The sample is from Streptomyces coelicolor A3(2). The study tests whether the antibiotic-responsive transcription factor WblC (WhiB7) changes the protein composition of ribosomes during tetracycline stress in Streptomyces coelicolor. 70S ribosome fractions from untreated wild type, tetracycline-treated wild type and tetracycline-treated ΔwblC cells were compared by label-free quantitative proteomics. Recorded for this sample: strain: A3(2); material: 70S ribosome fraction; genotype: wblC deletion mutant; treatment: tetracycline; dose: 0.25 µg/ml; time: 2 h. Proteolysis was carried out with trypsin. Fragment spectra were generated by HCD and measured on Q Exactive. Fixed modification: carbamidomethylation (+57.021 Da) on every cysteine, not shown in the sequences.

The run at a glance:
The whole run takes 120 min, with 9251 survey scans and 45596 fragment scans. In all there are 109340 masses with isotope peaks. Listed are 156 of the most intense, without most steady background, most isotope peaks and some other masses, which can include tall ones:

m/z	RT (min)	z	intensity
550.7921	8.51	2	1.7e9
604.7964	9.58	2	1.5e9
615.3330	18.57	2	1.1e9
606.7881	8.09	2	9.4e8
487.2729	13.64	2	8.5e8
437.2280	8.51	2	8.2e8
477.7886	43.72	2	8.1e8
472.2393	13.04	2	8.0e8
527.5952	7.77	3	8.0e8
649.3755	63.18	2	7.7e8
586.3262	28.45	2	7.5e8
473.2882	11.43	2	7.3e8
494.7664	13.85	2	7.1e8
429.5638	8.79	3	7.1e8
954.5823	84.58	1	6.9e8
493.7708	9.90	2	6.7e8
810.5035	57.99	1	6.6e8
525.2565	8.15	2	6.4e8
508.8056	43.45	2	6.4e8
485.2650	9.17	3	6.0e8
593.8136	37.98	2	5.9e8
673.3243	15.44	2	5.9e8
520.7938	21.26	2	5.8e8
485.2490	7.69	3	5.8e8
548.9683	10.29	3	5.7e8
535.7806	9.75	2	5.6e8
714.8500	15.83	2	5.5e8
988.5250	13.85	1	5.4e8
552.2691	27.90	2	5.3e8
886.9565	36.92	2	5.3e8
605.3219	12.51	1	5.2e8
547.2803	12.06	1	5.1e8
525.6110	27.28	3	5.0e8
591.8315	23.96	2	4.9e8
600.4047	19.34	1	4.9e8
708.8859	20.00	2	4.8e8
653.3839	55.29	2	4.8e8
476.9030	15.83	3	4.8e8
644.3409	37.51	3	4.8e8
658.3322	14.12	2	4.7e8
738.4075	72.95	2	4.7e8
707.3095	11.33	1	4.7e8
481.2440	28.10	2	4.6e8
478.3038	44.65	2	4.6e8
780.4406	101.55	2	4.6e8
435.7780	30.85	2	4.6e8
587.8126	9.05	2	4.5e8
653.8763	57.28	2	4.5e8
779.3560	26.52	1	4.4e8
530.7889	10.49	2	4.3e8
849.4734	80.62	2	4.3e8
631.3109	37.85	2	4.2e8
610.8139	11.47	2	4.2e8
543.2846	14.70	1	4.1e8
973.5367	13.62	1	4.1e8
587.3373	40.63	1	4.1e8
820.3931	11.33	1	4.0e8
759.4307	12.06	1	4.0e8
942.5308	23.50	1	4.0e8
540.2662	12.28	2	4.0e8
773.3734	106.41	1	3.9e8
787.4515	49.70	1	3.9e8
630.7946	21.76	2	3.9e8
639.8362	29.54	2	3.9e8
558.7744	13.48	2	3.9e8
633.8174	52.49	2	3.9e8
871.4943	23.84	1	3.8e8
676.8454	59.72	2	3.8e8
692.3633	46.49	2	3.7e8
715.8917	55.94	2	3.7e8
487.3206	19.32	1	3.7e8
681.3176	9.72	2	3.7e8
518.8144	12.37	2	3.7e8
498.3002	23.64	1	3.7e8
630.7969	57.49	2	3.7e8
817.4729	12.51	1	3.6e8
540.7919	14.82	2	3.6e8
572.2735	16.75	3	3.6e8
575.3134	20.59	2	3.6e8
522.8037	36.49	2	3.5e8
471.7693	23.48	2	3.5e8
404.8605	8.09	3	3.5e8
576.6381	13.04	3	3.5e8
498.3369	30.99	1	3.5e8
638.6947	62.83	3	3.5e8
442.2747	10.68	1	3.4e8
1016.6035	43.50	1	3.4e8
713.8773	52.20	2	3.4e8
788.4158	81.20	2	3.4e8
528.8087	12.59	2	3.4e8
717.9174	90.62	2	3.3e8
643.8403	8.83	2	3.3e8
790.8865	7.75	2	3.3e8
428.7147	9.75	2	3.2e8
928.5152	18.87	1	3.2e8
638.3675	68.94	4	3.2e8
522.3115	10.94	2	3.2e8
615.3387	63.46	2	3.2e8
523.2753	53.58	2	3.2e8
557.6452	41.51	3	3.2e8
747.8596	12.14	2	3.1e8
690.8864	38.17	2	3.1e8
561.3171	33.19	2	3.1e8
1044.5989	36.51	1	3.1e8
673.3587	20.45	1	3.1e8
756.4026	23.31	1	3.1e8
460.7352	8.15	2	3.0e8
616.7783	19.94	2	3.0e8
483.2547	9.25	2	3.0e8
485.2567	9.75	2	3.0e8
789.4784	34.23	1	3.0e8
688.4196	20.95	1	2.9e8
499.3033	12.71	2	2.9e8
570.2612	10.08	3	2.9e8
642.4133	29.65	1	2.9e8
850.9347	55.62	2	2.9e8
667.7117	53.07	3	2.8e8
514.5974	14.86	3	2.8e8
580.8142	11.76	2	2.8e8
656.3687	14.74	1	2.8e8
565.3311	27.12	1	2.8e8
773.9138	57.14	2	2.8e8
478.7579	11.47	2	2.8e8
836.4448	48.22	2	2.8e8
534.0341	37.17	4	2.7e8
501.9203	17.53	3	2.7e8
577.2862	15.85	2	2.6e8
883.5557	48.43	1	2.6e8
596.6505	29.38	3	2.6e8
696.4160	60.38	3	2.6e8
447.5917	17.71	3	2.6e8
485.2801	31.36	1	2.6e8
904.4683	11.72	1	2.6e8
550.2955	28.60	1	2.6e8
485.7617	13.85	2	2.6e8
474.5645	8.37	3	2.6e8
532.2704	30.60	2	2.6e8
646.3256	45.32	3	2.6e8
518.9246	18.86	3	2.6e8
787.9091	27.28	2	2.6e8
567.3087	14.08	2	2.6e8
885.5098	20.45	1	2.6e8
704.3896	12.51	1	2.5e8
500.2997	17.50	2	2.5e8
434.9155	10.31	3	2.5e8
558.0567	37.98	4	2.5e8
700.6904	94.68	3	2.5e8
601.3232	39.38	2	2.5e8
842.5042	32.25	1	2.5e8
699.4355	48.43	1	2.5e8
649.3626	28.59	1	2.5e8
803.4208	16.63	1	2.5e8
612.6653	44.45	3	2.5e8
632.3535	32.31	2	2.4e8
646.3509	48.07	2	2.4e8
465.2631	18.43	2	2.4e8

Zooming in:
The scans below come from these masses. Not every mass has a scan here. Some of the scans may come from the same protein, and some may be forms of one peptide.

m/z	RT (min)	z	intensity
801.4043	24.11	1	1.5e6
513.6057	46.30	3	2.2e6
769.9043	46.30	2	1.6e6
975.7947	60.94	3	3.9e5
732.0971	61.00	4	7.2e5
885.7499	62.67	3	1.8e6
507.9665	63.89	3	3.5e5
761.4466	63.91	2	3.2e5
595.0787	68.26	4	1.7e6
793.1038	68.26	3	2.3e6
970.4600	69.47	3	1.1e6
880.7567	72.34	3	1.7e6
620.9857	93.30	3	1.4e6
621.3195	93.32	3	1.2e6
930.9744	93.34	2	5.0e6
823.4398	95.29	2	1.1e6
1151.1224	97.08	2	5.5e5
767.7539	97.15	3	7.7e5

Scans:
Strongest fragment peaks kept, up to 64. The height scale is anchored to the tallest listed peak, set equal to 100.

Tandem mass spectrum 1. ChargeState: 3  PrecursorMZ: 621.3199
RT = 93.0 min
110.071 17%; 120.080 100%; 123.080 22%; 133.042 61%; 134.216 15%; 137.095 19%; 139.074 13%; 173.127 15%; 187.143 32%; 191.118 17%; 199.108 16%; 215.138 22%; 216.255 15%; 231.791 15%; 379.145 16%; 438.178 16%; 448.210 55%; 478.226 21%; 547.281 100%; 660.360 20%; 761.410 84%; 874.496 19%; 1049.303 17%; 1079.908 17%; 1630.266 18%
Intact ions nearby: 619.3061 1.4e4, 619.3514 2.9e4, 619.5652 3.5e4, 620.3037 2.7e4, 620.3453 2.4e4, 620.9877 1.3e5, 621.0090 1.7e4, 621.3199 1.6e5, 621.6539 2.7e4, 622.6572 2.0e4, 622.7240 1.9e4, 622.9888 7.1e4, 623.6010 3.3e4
Interpretation: FACPPEATLLTLVGRES with an M+1 precursor
How sure: 90%
Annotated peaks: 448.210 = y4; 547.281 = y5; 660.360 = y6; 761.410 = y7; 874.496 = y8; 379.145 = b3; 191.118 = a2; 187.143 = TL-CO internal; 215.138 = TL internal; 120.080 = immonium F; 133.042 = immonium C(cam)

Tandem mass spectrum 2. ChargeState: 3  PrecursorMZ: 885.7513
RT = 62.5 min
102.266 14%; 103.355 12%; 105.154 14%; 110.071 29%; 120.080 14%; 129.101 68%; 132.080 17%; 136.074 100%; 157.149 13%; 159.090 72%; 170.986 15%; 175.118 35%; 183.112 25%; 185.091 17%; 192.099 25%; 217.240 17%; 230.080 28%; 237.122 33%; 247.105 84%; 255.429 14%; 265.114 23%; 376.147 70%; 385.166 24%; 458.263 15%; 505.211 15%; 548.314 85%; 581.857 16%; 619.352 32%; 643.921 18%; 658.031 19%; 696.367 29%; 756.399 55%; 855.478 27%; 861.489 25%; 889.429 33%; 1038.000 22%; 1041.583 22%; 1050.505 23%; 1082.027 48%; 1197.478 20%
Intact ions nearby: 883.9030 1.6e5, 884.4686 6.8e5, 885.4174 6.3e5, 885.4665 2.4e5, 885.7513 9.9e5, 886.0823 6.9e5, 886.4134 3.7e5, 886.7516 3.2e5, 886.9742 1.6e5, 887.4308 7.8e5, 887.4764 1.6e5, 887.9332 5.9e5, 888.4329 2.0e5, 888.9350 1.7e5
Interpretation: YTEVSGGPSPTADFSM(ox)GVVHAPYLR with an M+1 precursor
How sure: 90%
Annotated peaks: 175.118 = y1; 548.314 = y4; 619.352 = y5; 855.478 = y7; 1038.000 = y20++; 265.114 = b2; 247.105 = b2-H2O; 376.147 = b3-H2O; 237.122 = a2; 185.091 = PS internal; 385.166 = PTAD internal; 110.071 = immonium H; 120.080 = immonium F; 136.074 = immonium Y

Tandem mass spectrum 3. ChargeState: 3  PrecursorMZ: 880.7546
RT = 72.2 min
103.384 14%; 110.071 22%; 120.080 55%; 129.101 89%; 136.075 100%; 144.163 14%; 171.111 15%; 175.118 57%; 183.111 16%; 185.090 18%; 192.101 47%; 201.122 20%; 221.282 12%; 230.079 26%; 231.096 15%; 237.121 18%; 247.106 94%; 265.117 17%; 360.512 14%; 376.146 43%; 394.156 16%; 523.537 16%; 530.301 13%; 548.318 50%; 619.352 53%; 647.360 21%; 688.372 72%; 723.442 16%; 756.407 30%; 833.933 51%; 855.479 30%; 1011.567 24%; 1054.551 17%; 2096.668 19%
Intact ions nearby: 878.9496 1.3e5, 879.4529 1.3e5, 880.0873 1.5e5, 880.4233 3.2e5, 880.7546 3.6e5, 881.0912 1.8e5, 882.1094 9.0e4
Interpretation: YTEVSGGPSPTADFSMGVVHAPYLR with an M+2 precursor
How sure: 90%
Annotated peaks: 175.118 = y1; 548.318 = y4; 619.352 = y5; 756.407 = y6; 855.479 = y7; 1011.567 = y9; 265.117 = b2; 394.156 = b3; 530.301 = y4-H2O; 247.106 = b2-H2O; 376.146 = b3-H2O; 237.121 = a2; 185.090 = PS internal; 231.096 = TE internal; 110.071 = immonium H; 120.080 = immonium F; 136.075 = immonium Y

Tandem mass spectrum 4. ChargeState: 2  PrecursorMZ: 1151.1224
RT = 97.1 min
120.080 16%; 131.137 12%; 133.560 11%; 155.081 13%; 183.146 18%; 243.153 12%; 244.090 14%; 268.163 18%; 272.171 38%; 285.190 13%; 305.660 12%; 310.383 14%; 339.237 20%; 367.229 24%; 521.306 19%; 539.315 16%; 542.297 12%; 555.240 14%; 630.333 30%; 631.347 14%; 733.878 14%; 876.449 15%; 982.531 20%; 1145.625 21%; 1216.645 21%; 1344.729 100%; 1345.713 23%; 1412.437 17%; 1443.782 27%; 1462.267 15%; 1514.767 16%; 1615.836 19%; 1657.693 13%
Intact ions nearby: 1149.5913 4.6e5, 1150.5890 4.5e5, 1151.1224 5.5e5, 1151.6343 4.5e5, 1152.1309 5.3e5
Interpretation: YGVPLGVTAVGAAGLVYAAGIEPR
How sure: 90%
Annotated peaks: 272.171 = y2; 876.449 = y8; 1145.625 = y11; 1216.645 = y12; 1344.729 = y14; 1443.782 = y15; 1615.836 = y17; 982.531 = y21-H2O++; 268.163 = PLG internal; 367.229 = GVPL internal; 539.315 = PLGVTA internal

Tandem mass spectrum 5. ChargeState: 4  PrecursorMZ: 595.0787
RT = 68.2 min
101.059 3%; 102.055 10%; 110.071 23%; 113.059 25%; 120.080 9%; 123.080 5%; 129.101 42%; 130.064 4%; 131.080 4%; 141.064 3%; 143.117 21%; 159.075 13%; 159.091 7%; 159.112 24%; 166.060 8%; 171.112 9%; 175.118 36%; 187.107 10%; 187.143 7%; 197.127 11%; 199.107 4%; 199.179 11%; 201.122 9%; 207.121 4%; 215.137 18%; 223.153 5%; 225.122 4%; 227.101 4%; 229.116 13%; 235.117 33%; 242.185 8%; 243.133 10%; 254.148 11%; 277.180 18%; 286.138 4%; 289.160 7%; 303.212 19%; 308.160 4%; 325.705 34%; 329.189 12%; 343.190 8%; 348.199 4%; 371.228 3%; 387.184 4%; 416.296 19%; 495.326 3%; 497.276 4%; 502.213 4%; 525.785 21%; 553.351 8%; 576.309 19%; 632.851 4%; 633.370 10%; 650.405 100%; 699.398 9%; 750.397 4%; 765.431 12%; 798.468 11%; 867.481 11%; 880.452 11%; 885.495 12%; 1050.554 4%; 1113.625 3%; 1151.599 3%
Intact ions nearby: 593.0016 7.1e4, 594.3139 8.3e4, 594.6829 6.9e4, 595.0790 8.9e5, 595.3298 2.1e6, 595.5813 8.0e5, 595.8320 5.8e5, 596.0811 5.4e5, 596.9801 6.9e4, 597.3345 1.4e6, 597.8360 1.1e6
Interpretation: GTLKIEGVSVELTGLDDPHIKR
How sure: 99%
Annotated peaks: 175.118 = y1; 303.212 = y2; 416.296 = y3; 553.351 = y4; 277.180 = y4++; 650.405 = y5; 325.705 = y5++; 765.431 = y6; 880.452 = y7; 497.276 = y8++; 1050.554 = y9; 525.785 = y9++; 1151.599 = y10; 576.309 = y10++; 632.851 = y11++; 159.075 = b2; 699.398 = b7; 798.468 = b8; 885.495 = b9; 141.064 = b2-H2O; 254.148 = b3-H2O; 495.326 = b5-H2O; 867.481 = b9-H2O; 131.080 = a2; 143.117 = GL-CO internal; 159.112 = VS-CO internal; 171.112 = GL internal; 187.107 = VS internal; 187.143 = TL-CO internal; 197.127 = TL-H2O internal; 201.122 = VE-CO internal; 207.121 = PH-CO internal; 215.137 = TL internal; 225.122 = IE-H2O internal; 229.116 = VE internal; 235.117 = PH internal; 242.185 = LK internal; 243.133 = IE internal; 286.138 = EGV internal; 348.199 = PHI internal; 371.228 = KIE internal; 387.184 = TGLD internal; 102.055 = immonium E; 110.071 = immonium H

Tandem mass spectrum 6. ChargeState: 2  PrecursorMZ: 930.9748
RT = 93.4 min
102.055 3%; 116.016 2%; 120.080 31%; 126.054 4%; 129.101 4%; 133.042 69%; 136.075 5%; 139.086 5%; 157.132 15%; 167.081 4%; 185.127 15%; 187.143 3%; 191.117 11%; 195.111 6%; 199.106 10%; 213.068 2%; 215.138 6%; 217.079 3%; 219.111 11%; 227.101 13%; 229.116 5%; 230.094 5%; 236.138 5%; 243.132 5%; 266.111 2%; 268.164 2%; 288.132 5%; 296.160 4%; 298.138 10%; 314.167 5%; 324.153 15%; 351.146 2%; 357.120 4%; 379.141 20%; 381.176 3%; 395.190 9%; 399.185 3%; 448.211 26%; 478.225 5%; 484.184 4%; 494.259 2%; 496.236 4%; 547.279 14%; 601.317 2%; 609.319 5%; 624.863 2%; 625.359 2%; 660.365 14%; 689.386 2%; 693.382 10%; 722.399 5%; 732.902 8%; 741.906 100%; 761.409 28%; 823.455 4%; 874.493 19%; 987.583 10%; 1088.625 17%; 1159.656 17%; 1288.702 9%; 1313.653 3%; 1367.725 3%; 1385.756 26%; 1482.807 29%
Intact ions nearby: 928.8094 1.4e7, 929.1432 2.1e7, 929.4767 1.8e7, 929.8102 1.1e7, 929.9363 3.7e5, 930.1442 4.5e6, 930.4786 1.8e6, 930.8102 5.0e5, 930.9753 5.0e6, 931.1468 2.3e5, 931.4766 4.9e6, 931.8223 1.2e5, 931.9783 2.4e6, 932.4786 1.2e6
Interpretation: FACPPEATLLTLVGRES
How sure: 99%
Annotated peaks: 448.211 = y4; 547.279 = y5; 660.365 = y6; 761.409 = y7; 874.493 = y8; 987.583 = y9; 1088.625 = y10; 1159.656 = y11; 1288.702 = y12; 1385.756 = y13; 693.382 = y13++; 1482.807 = y14; 741.906 = y14++; 219.111 = b2; 379.141 = b3; 217.079 = y2-H2O; 732.902 = y14-H2O++; 191.117 = a2; 351.146 = a3; 187.143 = TL-CO internal; 195.111 = PP internal; 199.106 = PE-CO internal; 215.138 = TL internal; 227.101 = PE internal; 298.138 = PEA internal; 324.153 = PPE internal; 395.190 = PPEA internal; 399.185 = PEAT internal; 484.184 = CPPE internal; 496.236 = PPEAT internal; 609.319 = PPEATL internal; 102.055 = immonium E; 120.080 = immonium F; 133.042 = immonium C(cam)

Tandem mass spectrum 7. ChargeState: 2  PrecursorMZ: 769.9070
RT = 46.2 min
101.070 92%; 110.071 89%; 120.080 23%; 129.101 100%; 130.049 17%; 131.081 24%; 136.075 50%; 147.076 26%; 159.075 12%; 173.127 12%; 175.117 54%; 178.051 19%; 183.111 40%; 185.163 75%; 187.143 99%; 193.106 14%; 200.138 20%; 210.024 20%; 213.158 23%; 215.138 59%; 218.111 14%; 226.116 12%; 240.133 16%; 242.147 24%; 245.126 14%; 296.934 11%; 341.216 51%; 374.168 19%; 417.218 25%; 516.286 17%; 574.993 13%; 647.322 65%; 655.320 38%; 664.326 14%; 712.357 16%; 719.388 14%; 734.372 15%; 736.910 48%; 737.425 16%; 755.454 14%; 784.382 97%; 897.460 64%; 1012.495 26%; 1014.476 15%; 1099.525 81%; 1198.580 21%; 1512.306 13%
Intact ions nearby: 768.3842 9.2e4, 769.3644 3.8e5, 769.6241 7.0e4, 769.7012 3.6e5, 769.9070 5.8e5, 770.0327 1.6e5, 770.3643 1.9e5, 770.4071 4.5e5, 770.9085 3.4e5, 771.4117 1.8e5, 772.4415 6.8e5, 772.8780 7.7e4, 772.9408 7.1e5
Interpretation: VLQVSDIHMVGGQR
How sure: 99%
Annotated peaks: 175.117 = y1; 417.218 = y4; 516.286 = y5; 647.322 = y6; 784.382 = y7; 897.460 = y8; 1012.495 = y9; 1099.525 = y10; 1198.580 = y11; 213.158 = b2; 341.216 = b3; 655.320 = y12-NH3++; 185.163 = a2; 242.147 = LQ internal; 101.070 = immonium Q; 110.071 = immonium H

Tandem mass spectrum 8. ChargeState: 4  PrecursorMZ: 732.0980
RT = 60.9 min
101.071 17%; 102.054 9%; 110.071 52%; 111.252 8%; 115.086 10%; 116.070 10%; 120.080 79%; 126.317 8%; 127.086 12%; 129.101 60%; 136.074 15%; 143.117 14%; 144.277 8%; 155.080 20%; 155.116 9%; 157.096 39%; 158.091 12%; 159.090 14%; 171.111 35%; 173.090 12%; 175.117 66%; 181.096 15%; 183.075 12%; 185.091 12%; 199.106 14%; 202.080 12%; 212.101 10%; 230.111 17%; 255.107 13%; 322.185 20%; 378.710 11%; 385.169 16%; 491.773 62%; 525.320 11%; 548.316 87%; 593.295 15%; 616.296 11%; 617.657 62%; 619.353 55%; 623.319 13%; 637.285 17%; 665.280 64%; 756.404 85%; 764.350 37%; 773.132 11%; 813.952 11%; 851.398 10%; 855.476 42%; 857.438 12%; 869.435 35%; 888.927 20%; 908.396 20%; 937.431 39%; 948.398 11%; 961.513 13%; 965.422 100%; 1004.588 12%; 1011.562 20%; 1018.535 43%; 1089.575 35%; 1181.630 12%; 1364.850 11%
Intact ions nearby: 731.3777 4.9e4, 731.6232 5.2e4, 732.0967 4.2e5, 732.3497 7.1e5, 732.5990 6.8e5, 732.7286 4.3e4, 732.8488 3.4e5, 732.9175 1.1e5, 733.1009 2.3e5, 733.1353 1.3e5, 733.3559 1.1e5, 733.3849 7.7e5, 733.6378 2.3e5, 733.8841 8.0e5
Interpretation: DRYTEVSGGPSPTADFSM(ox)GVVHAPYLR
How sure: 99%
Annotated peaks: 175.117 = y1; 548.316 = y4; 619.353 = y5; 756.404 = y6; 378.710 = y6++; 855.476 = y7; 1011.562 = y9; 623.319 = y11++; 888.927 = y16++; 937.431 = y26+++; 665.280 = b5; 764.350 = b6; 851.398 = b7; 908.396 = b8; 965.422 = b9; 158.091 = y1-NH3; 1181.630 = y11-CH4SO; 255.107 = b2-NH3; 948.398 = b9-NH3; 637.285 = a5; 127.086 = GP-CO internal; 129.101 = GV-CO internal; 155.080 = GP internal; 157.096 = GV internal; 171.111 = PT-CO internal; 173.090 = TA internal; 181.096 = PT-H2O internal; 185.091 = PS internal; 199.106 = PT internal; 202.080 = SGG internal; 212.101 = GGP internal; 385.169 = PTAD internal; 102.054 = immonium E; 110.071 = immonium H; 120.080 = immonium F; 136.074 = immonium Y

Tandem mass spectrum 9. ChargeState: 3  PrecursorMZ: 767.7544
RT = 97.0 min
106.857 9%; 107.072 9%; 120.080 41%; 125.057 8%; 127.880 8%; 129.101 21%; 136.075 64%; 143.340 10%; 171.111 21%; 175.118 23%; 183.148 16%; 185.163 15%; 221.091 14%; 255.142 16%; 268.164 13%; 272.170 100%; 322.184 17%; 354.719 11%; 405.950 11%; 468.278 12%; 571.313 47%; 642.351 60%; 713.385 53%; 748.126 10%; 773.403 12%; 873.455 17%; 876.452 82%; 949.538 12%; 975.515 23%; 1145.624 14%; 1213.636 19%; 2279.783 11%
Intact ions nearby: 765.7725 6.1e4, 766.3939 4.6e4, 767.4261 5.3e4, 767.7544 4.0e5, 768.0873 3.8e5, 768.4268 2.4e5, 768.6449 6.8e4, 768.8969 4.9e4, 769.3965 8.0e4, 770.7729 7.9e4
Same neutral mass as scan 4, at another charge and at about the same time. Shared peaks include scan 4's y2, y8 and y11.
Interpretation: YGVPLGVTAVGAAGLVYAAGIEPR
How sure: 90%
Annotated peaks: 175.118 = y1; 272.170 = y2; 571.313 = y5; 642.351 = y6; 713.385 = y7; 876.452 = y8; 975.515 = y9; 1145.624 = y11; 221.091 = b2; 1213.636 = b14; 255.142 = y2-NH3; 171.111 = LG internal; 268.164 = PLG internal; 468.278 = PLGVT internal; 136.075 = immonium Y

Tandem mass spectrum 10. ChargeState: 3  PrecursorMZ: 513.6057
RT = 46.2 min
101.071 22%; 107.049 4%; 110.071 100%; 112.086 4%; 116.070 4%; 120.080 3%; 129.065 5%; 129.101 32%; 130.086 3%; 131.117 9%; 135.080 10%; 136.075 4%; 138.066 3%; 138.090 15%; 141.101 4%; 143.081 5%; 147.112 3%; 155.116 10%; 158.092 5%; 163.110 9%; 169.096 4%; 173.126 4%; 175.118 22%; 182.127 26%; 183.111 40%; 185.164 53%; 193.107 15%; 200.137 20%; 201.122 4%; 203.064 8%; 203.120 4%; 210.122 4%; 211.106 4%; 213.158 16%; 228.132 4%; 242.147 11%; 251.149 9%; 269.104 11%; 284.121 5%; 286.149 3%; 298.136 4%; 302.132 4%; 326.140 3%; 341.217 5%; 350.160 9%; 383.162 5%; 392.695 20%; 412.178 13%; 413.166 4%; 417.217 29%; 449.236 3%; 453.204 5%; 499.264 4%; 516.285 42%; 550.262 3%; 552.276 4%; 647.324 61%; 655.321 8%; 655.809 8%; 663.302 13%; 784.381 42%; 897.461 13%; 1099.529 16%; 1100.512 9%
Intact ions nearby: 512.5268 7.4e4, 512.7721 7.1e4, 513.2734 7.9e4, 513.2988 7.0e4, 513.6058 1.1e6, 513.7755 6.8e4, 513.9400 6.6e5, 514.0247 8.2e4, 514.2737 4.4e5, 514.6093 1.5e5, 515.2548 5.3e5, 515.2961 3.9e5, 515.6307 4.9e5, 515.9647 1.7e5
The same neutral mass as scan 7, at another charge and at about the same time. Shared peaks include scan 7's b3, y1, y4, y5, y6, y7, y8 and y10.
Interpretation: VLQVSDIHMVGGQR
How sure: 99%
Annotated peaks: 175.118 = y1; 417.217 = y4; 516.285 = y5; 647.324 = y6; 784.381 = y7; 392.695 = y7++; 897.461 = y8; 449.236 = y8++; 1099.529 = y10; 550.262 = y10++; 213.158 = b2; 341.217 = b3; 158.092 = y1-NH3; 286.149 = y2-NH3; 499.264 = y5-NH3; 185.164 = a2; 200.137 = QV-CO internal; 203.064 = SD internal; 228.132 = QV internal; 242.147 = LQ internal; 251.149 = IH internal; 269.104 = HM internal; 284.121 = VSD-H2O internal; 302.132 = VSD internal; 453.204 = SDIH internal; 101.071 = immonium Q; 110.071 = immonium H; 112.086 = immonium R-NH3

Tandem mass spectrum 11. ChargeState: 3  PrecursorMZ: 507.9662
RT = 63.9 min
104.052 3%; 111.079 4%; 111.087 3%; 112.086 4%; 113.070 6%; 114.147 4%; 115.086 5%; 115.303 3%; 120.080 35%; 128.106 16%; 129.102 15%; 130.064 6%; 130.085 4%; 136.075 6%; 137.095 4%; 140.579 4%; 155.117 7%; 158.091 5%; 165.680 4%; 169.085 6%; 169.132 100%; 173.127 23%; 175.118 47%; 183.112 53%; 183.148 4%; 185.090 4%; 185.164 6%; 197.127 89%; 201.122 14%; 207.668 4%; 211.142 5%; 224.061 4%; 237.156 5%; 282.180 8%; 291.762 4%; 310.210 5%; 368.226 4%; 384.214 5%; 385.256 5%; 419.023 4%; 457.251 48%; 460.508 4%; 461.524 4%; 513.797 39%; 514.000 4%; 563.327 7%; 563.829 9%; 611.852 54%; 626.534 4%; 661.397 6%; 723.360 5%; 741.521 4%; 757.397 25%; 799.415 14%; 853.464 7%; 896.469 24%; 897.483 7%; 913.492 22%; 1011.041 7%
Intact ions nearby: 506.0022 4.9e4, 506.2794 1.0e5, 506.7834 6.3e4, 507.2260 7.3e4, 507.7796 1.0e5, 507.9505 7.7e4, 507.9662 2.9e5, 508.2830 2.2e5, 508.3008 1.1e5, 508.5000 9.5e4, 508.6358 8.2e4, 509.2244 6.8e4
Interpretation: VTVPVLPSGMRPLR
How sure: 99%
Annotated peaks: 175.118 = y1; 385.256 = y3; 913.492 = y8; 457.251 = y8++; 513.797 = y9++; 563.327 = y10++; 611.852 = y11++; 661.397 = y12++; 201.122 = b2; 158.091 = y1-NH3; 368.226 = y3-NH3; 799.415 = y7-NH3; 896.469 = y8-NH3; 183.112 = b2-H2O; 282.180 = b3-H2O; 173.127 = a2; 169.132 = VP-CO internal; 183.148 = LP-CO internal; 185.090 = PS internal; 197.127 = VP internal; 211.142 = LP internal; 310.210 = PVL internal; 104.052 = immonium M; 112.086 = immonium R-NH3; 563.829 = y10++ isotope

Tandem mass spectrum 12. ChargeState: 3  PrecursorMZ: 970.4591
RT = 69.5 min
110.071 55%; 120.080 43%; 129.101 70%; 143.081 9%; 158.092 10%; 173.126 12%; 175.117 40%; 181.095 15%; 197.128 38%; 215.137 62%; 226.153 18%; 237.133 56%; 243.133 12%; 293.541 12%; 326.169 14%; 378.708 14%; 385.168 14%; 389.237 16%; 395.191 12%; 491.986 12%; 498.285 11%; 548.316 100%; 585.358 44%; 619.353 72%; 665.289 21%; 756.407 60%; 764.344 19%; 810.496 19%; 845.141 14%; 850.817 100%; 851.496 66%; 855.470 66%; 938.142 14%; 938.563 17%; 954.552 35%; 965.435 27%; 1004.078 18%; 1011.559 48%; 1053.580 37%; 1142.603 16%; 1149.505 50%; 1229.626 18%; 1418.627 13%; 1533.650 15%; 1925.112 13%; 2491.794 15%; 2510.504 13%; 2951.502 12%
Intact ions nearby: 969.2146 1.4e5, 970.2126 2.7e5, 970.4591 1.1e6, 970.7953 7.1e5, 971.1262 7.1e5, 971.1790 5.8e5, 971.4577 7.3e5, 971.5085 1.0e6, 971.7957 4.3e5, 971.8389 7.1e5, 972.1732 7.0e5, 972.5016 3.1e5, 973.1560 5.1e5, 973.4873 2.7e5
Against scan 8, the neutral mass is about 16.01 Da lighter. Recurring here: scan 8's b9, y1, y4, y5, y6, y6++, y7 and y9.
Interpretation: DRYTEVSGGPSPTADFSMGVVHAPYLR
How sure: 99%
Annotated peaks: 175.117 = y1; 548.316 = y4; 619.353 = y5; 756.407 = y6; 378.708 = y6++; 855.470 = y7; 954.552 = y8; 1011.559 = y9; 1142.603 = y10; 1229.626 = y11; 665.289 = b5; 764.344 = b6; 965.435 = b9; 1149.505 = b11; 1418.627 = b14; 1533.650 = b15; 158.092 = y1-NH3; 237.133 = VH internal; 385.168 = PTAD internal; 110.071 = immonium H; 120.080 = immonium F

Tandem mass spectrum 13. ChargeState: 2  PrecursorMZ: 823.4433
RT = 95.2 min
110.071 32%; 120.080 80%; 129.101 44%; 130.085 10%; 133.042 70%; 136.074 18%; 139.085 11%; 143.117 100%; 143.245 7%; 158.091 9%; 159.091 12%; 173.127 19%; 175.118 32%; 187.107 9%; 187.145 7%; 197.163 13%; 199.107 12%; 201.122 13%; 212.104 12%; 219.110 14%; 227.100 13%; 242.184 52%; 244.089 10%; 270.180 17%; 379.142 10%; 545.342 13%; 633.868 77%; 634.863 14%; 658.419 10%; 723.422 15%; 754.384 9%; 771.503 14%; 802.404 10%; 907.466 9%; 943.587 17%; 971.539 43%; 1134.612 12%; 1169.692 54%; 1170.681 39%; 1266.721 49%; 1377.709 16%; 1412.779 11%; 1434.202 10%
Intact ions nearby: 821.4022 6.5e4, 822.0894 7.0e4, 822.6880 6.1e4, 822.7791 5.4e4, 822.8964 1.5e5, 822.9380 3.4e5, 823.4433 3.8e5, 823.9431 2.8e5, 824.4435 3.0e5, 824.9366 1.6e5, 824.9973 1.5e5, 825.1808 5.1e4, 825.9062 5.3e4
Interpretation: FACPPEATLLTLVGR with an M+1 precursor
How sure: 99%
Annotated peaks: 175.118 = y1; 545.342 = y5; 658.419 = y6; 771.503 = y7; 943.587 = y9; 1169.692 = y11; 1266.721 = y12; 633.868 = y12++; 219.110 = b2; 379.142 = b3; 158.091 = y1-NH3; 270.180 = LVG internal; 120.080 = immonium F; 133.042 = immonium C(cam)

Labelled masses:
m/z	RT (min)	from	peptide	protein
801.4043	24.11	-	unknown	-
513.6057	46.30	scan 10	VLQVSDIHMVGGQR	Secreted protein (Q9X935)
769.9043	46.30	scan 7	VLQVSDIHMVGGQR	Secreted protein (Q9X935)
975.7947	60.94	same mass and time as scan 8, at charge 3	DRYTEVSGGPSPTADFSM(ox)GVVHAPYLR	Secreted protein (Q9X935)
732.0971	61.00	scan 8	DRYTEVSGGPSPTADFSM(ox)GVVHAPYLR	Secreted protein (Q9X935)
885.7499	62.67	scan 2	YTEVSGGPSPTADFSM(ox)GVVHAPYLR with an M+1 precursor	Secreted protein (Q9X935)
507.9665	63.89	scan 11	VTVPVLPSGMRPLR	Secreted protein (Q9X935)
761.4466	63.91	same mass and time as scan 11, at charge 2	VTVPVLPSGMRPLR	Secreted protein (Q9X935)
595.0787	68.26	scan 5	GTLKIEGVSVELTGLDDPHIKR	Secreted protein (Q9X935)
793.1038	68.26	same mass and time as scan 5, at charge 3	GTLKIEGVSVELTGLDDPHIKR	Secreted protein (Q9X935)
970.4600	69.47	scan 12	DRYTEVSGGPSPTADFSMGVVHAPYLR	Secreted protein (Q9X935)
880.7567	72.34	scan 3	YTEVSGGPSPTADFSMGVVHAPYLR with an M+2 precursor	Secreted protein (Q9X935)
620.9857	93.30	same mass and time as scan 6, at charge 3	FACPPEATLLTLVGRES	Secreted protein (Q9X935)
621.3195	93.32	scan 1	FACPPEATLLTLVGRES with an M+1 precursor	Secreted protein (Q9X935)
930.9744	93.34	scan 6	FACPPEATLLTLVGRES	Secreted protein (Q9X935)
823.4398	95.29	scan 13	FACPPEATLLTLVGR with an M+1 precursor	Secreted protein (Q9X935)
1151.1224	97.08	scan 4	YGVPLGVTAVGAAGLVYAAGIEPR	Secreted protein (Q9X935)
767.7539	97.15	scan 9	YGVPLGVTAVGAAGLVYAAGIEPR	Secreted protein (Q9X935)

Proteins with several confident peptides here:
- Scans 1, 2, 3, 4, 5, 6, 7, 8, 9, 10, 11, 12 and 13: 8 peptides of Secreted protein (SCO3582, Q9X935). These scans cover residues 5-28, 35-62, 172-220 and 293-309 of its 309 residues.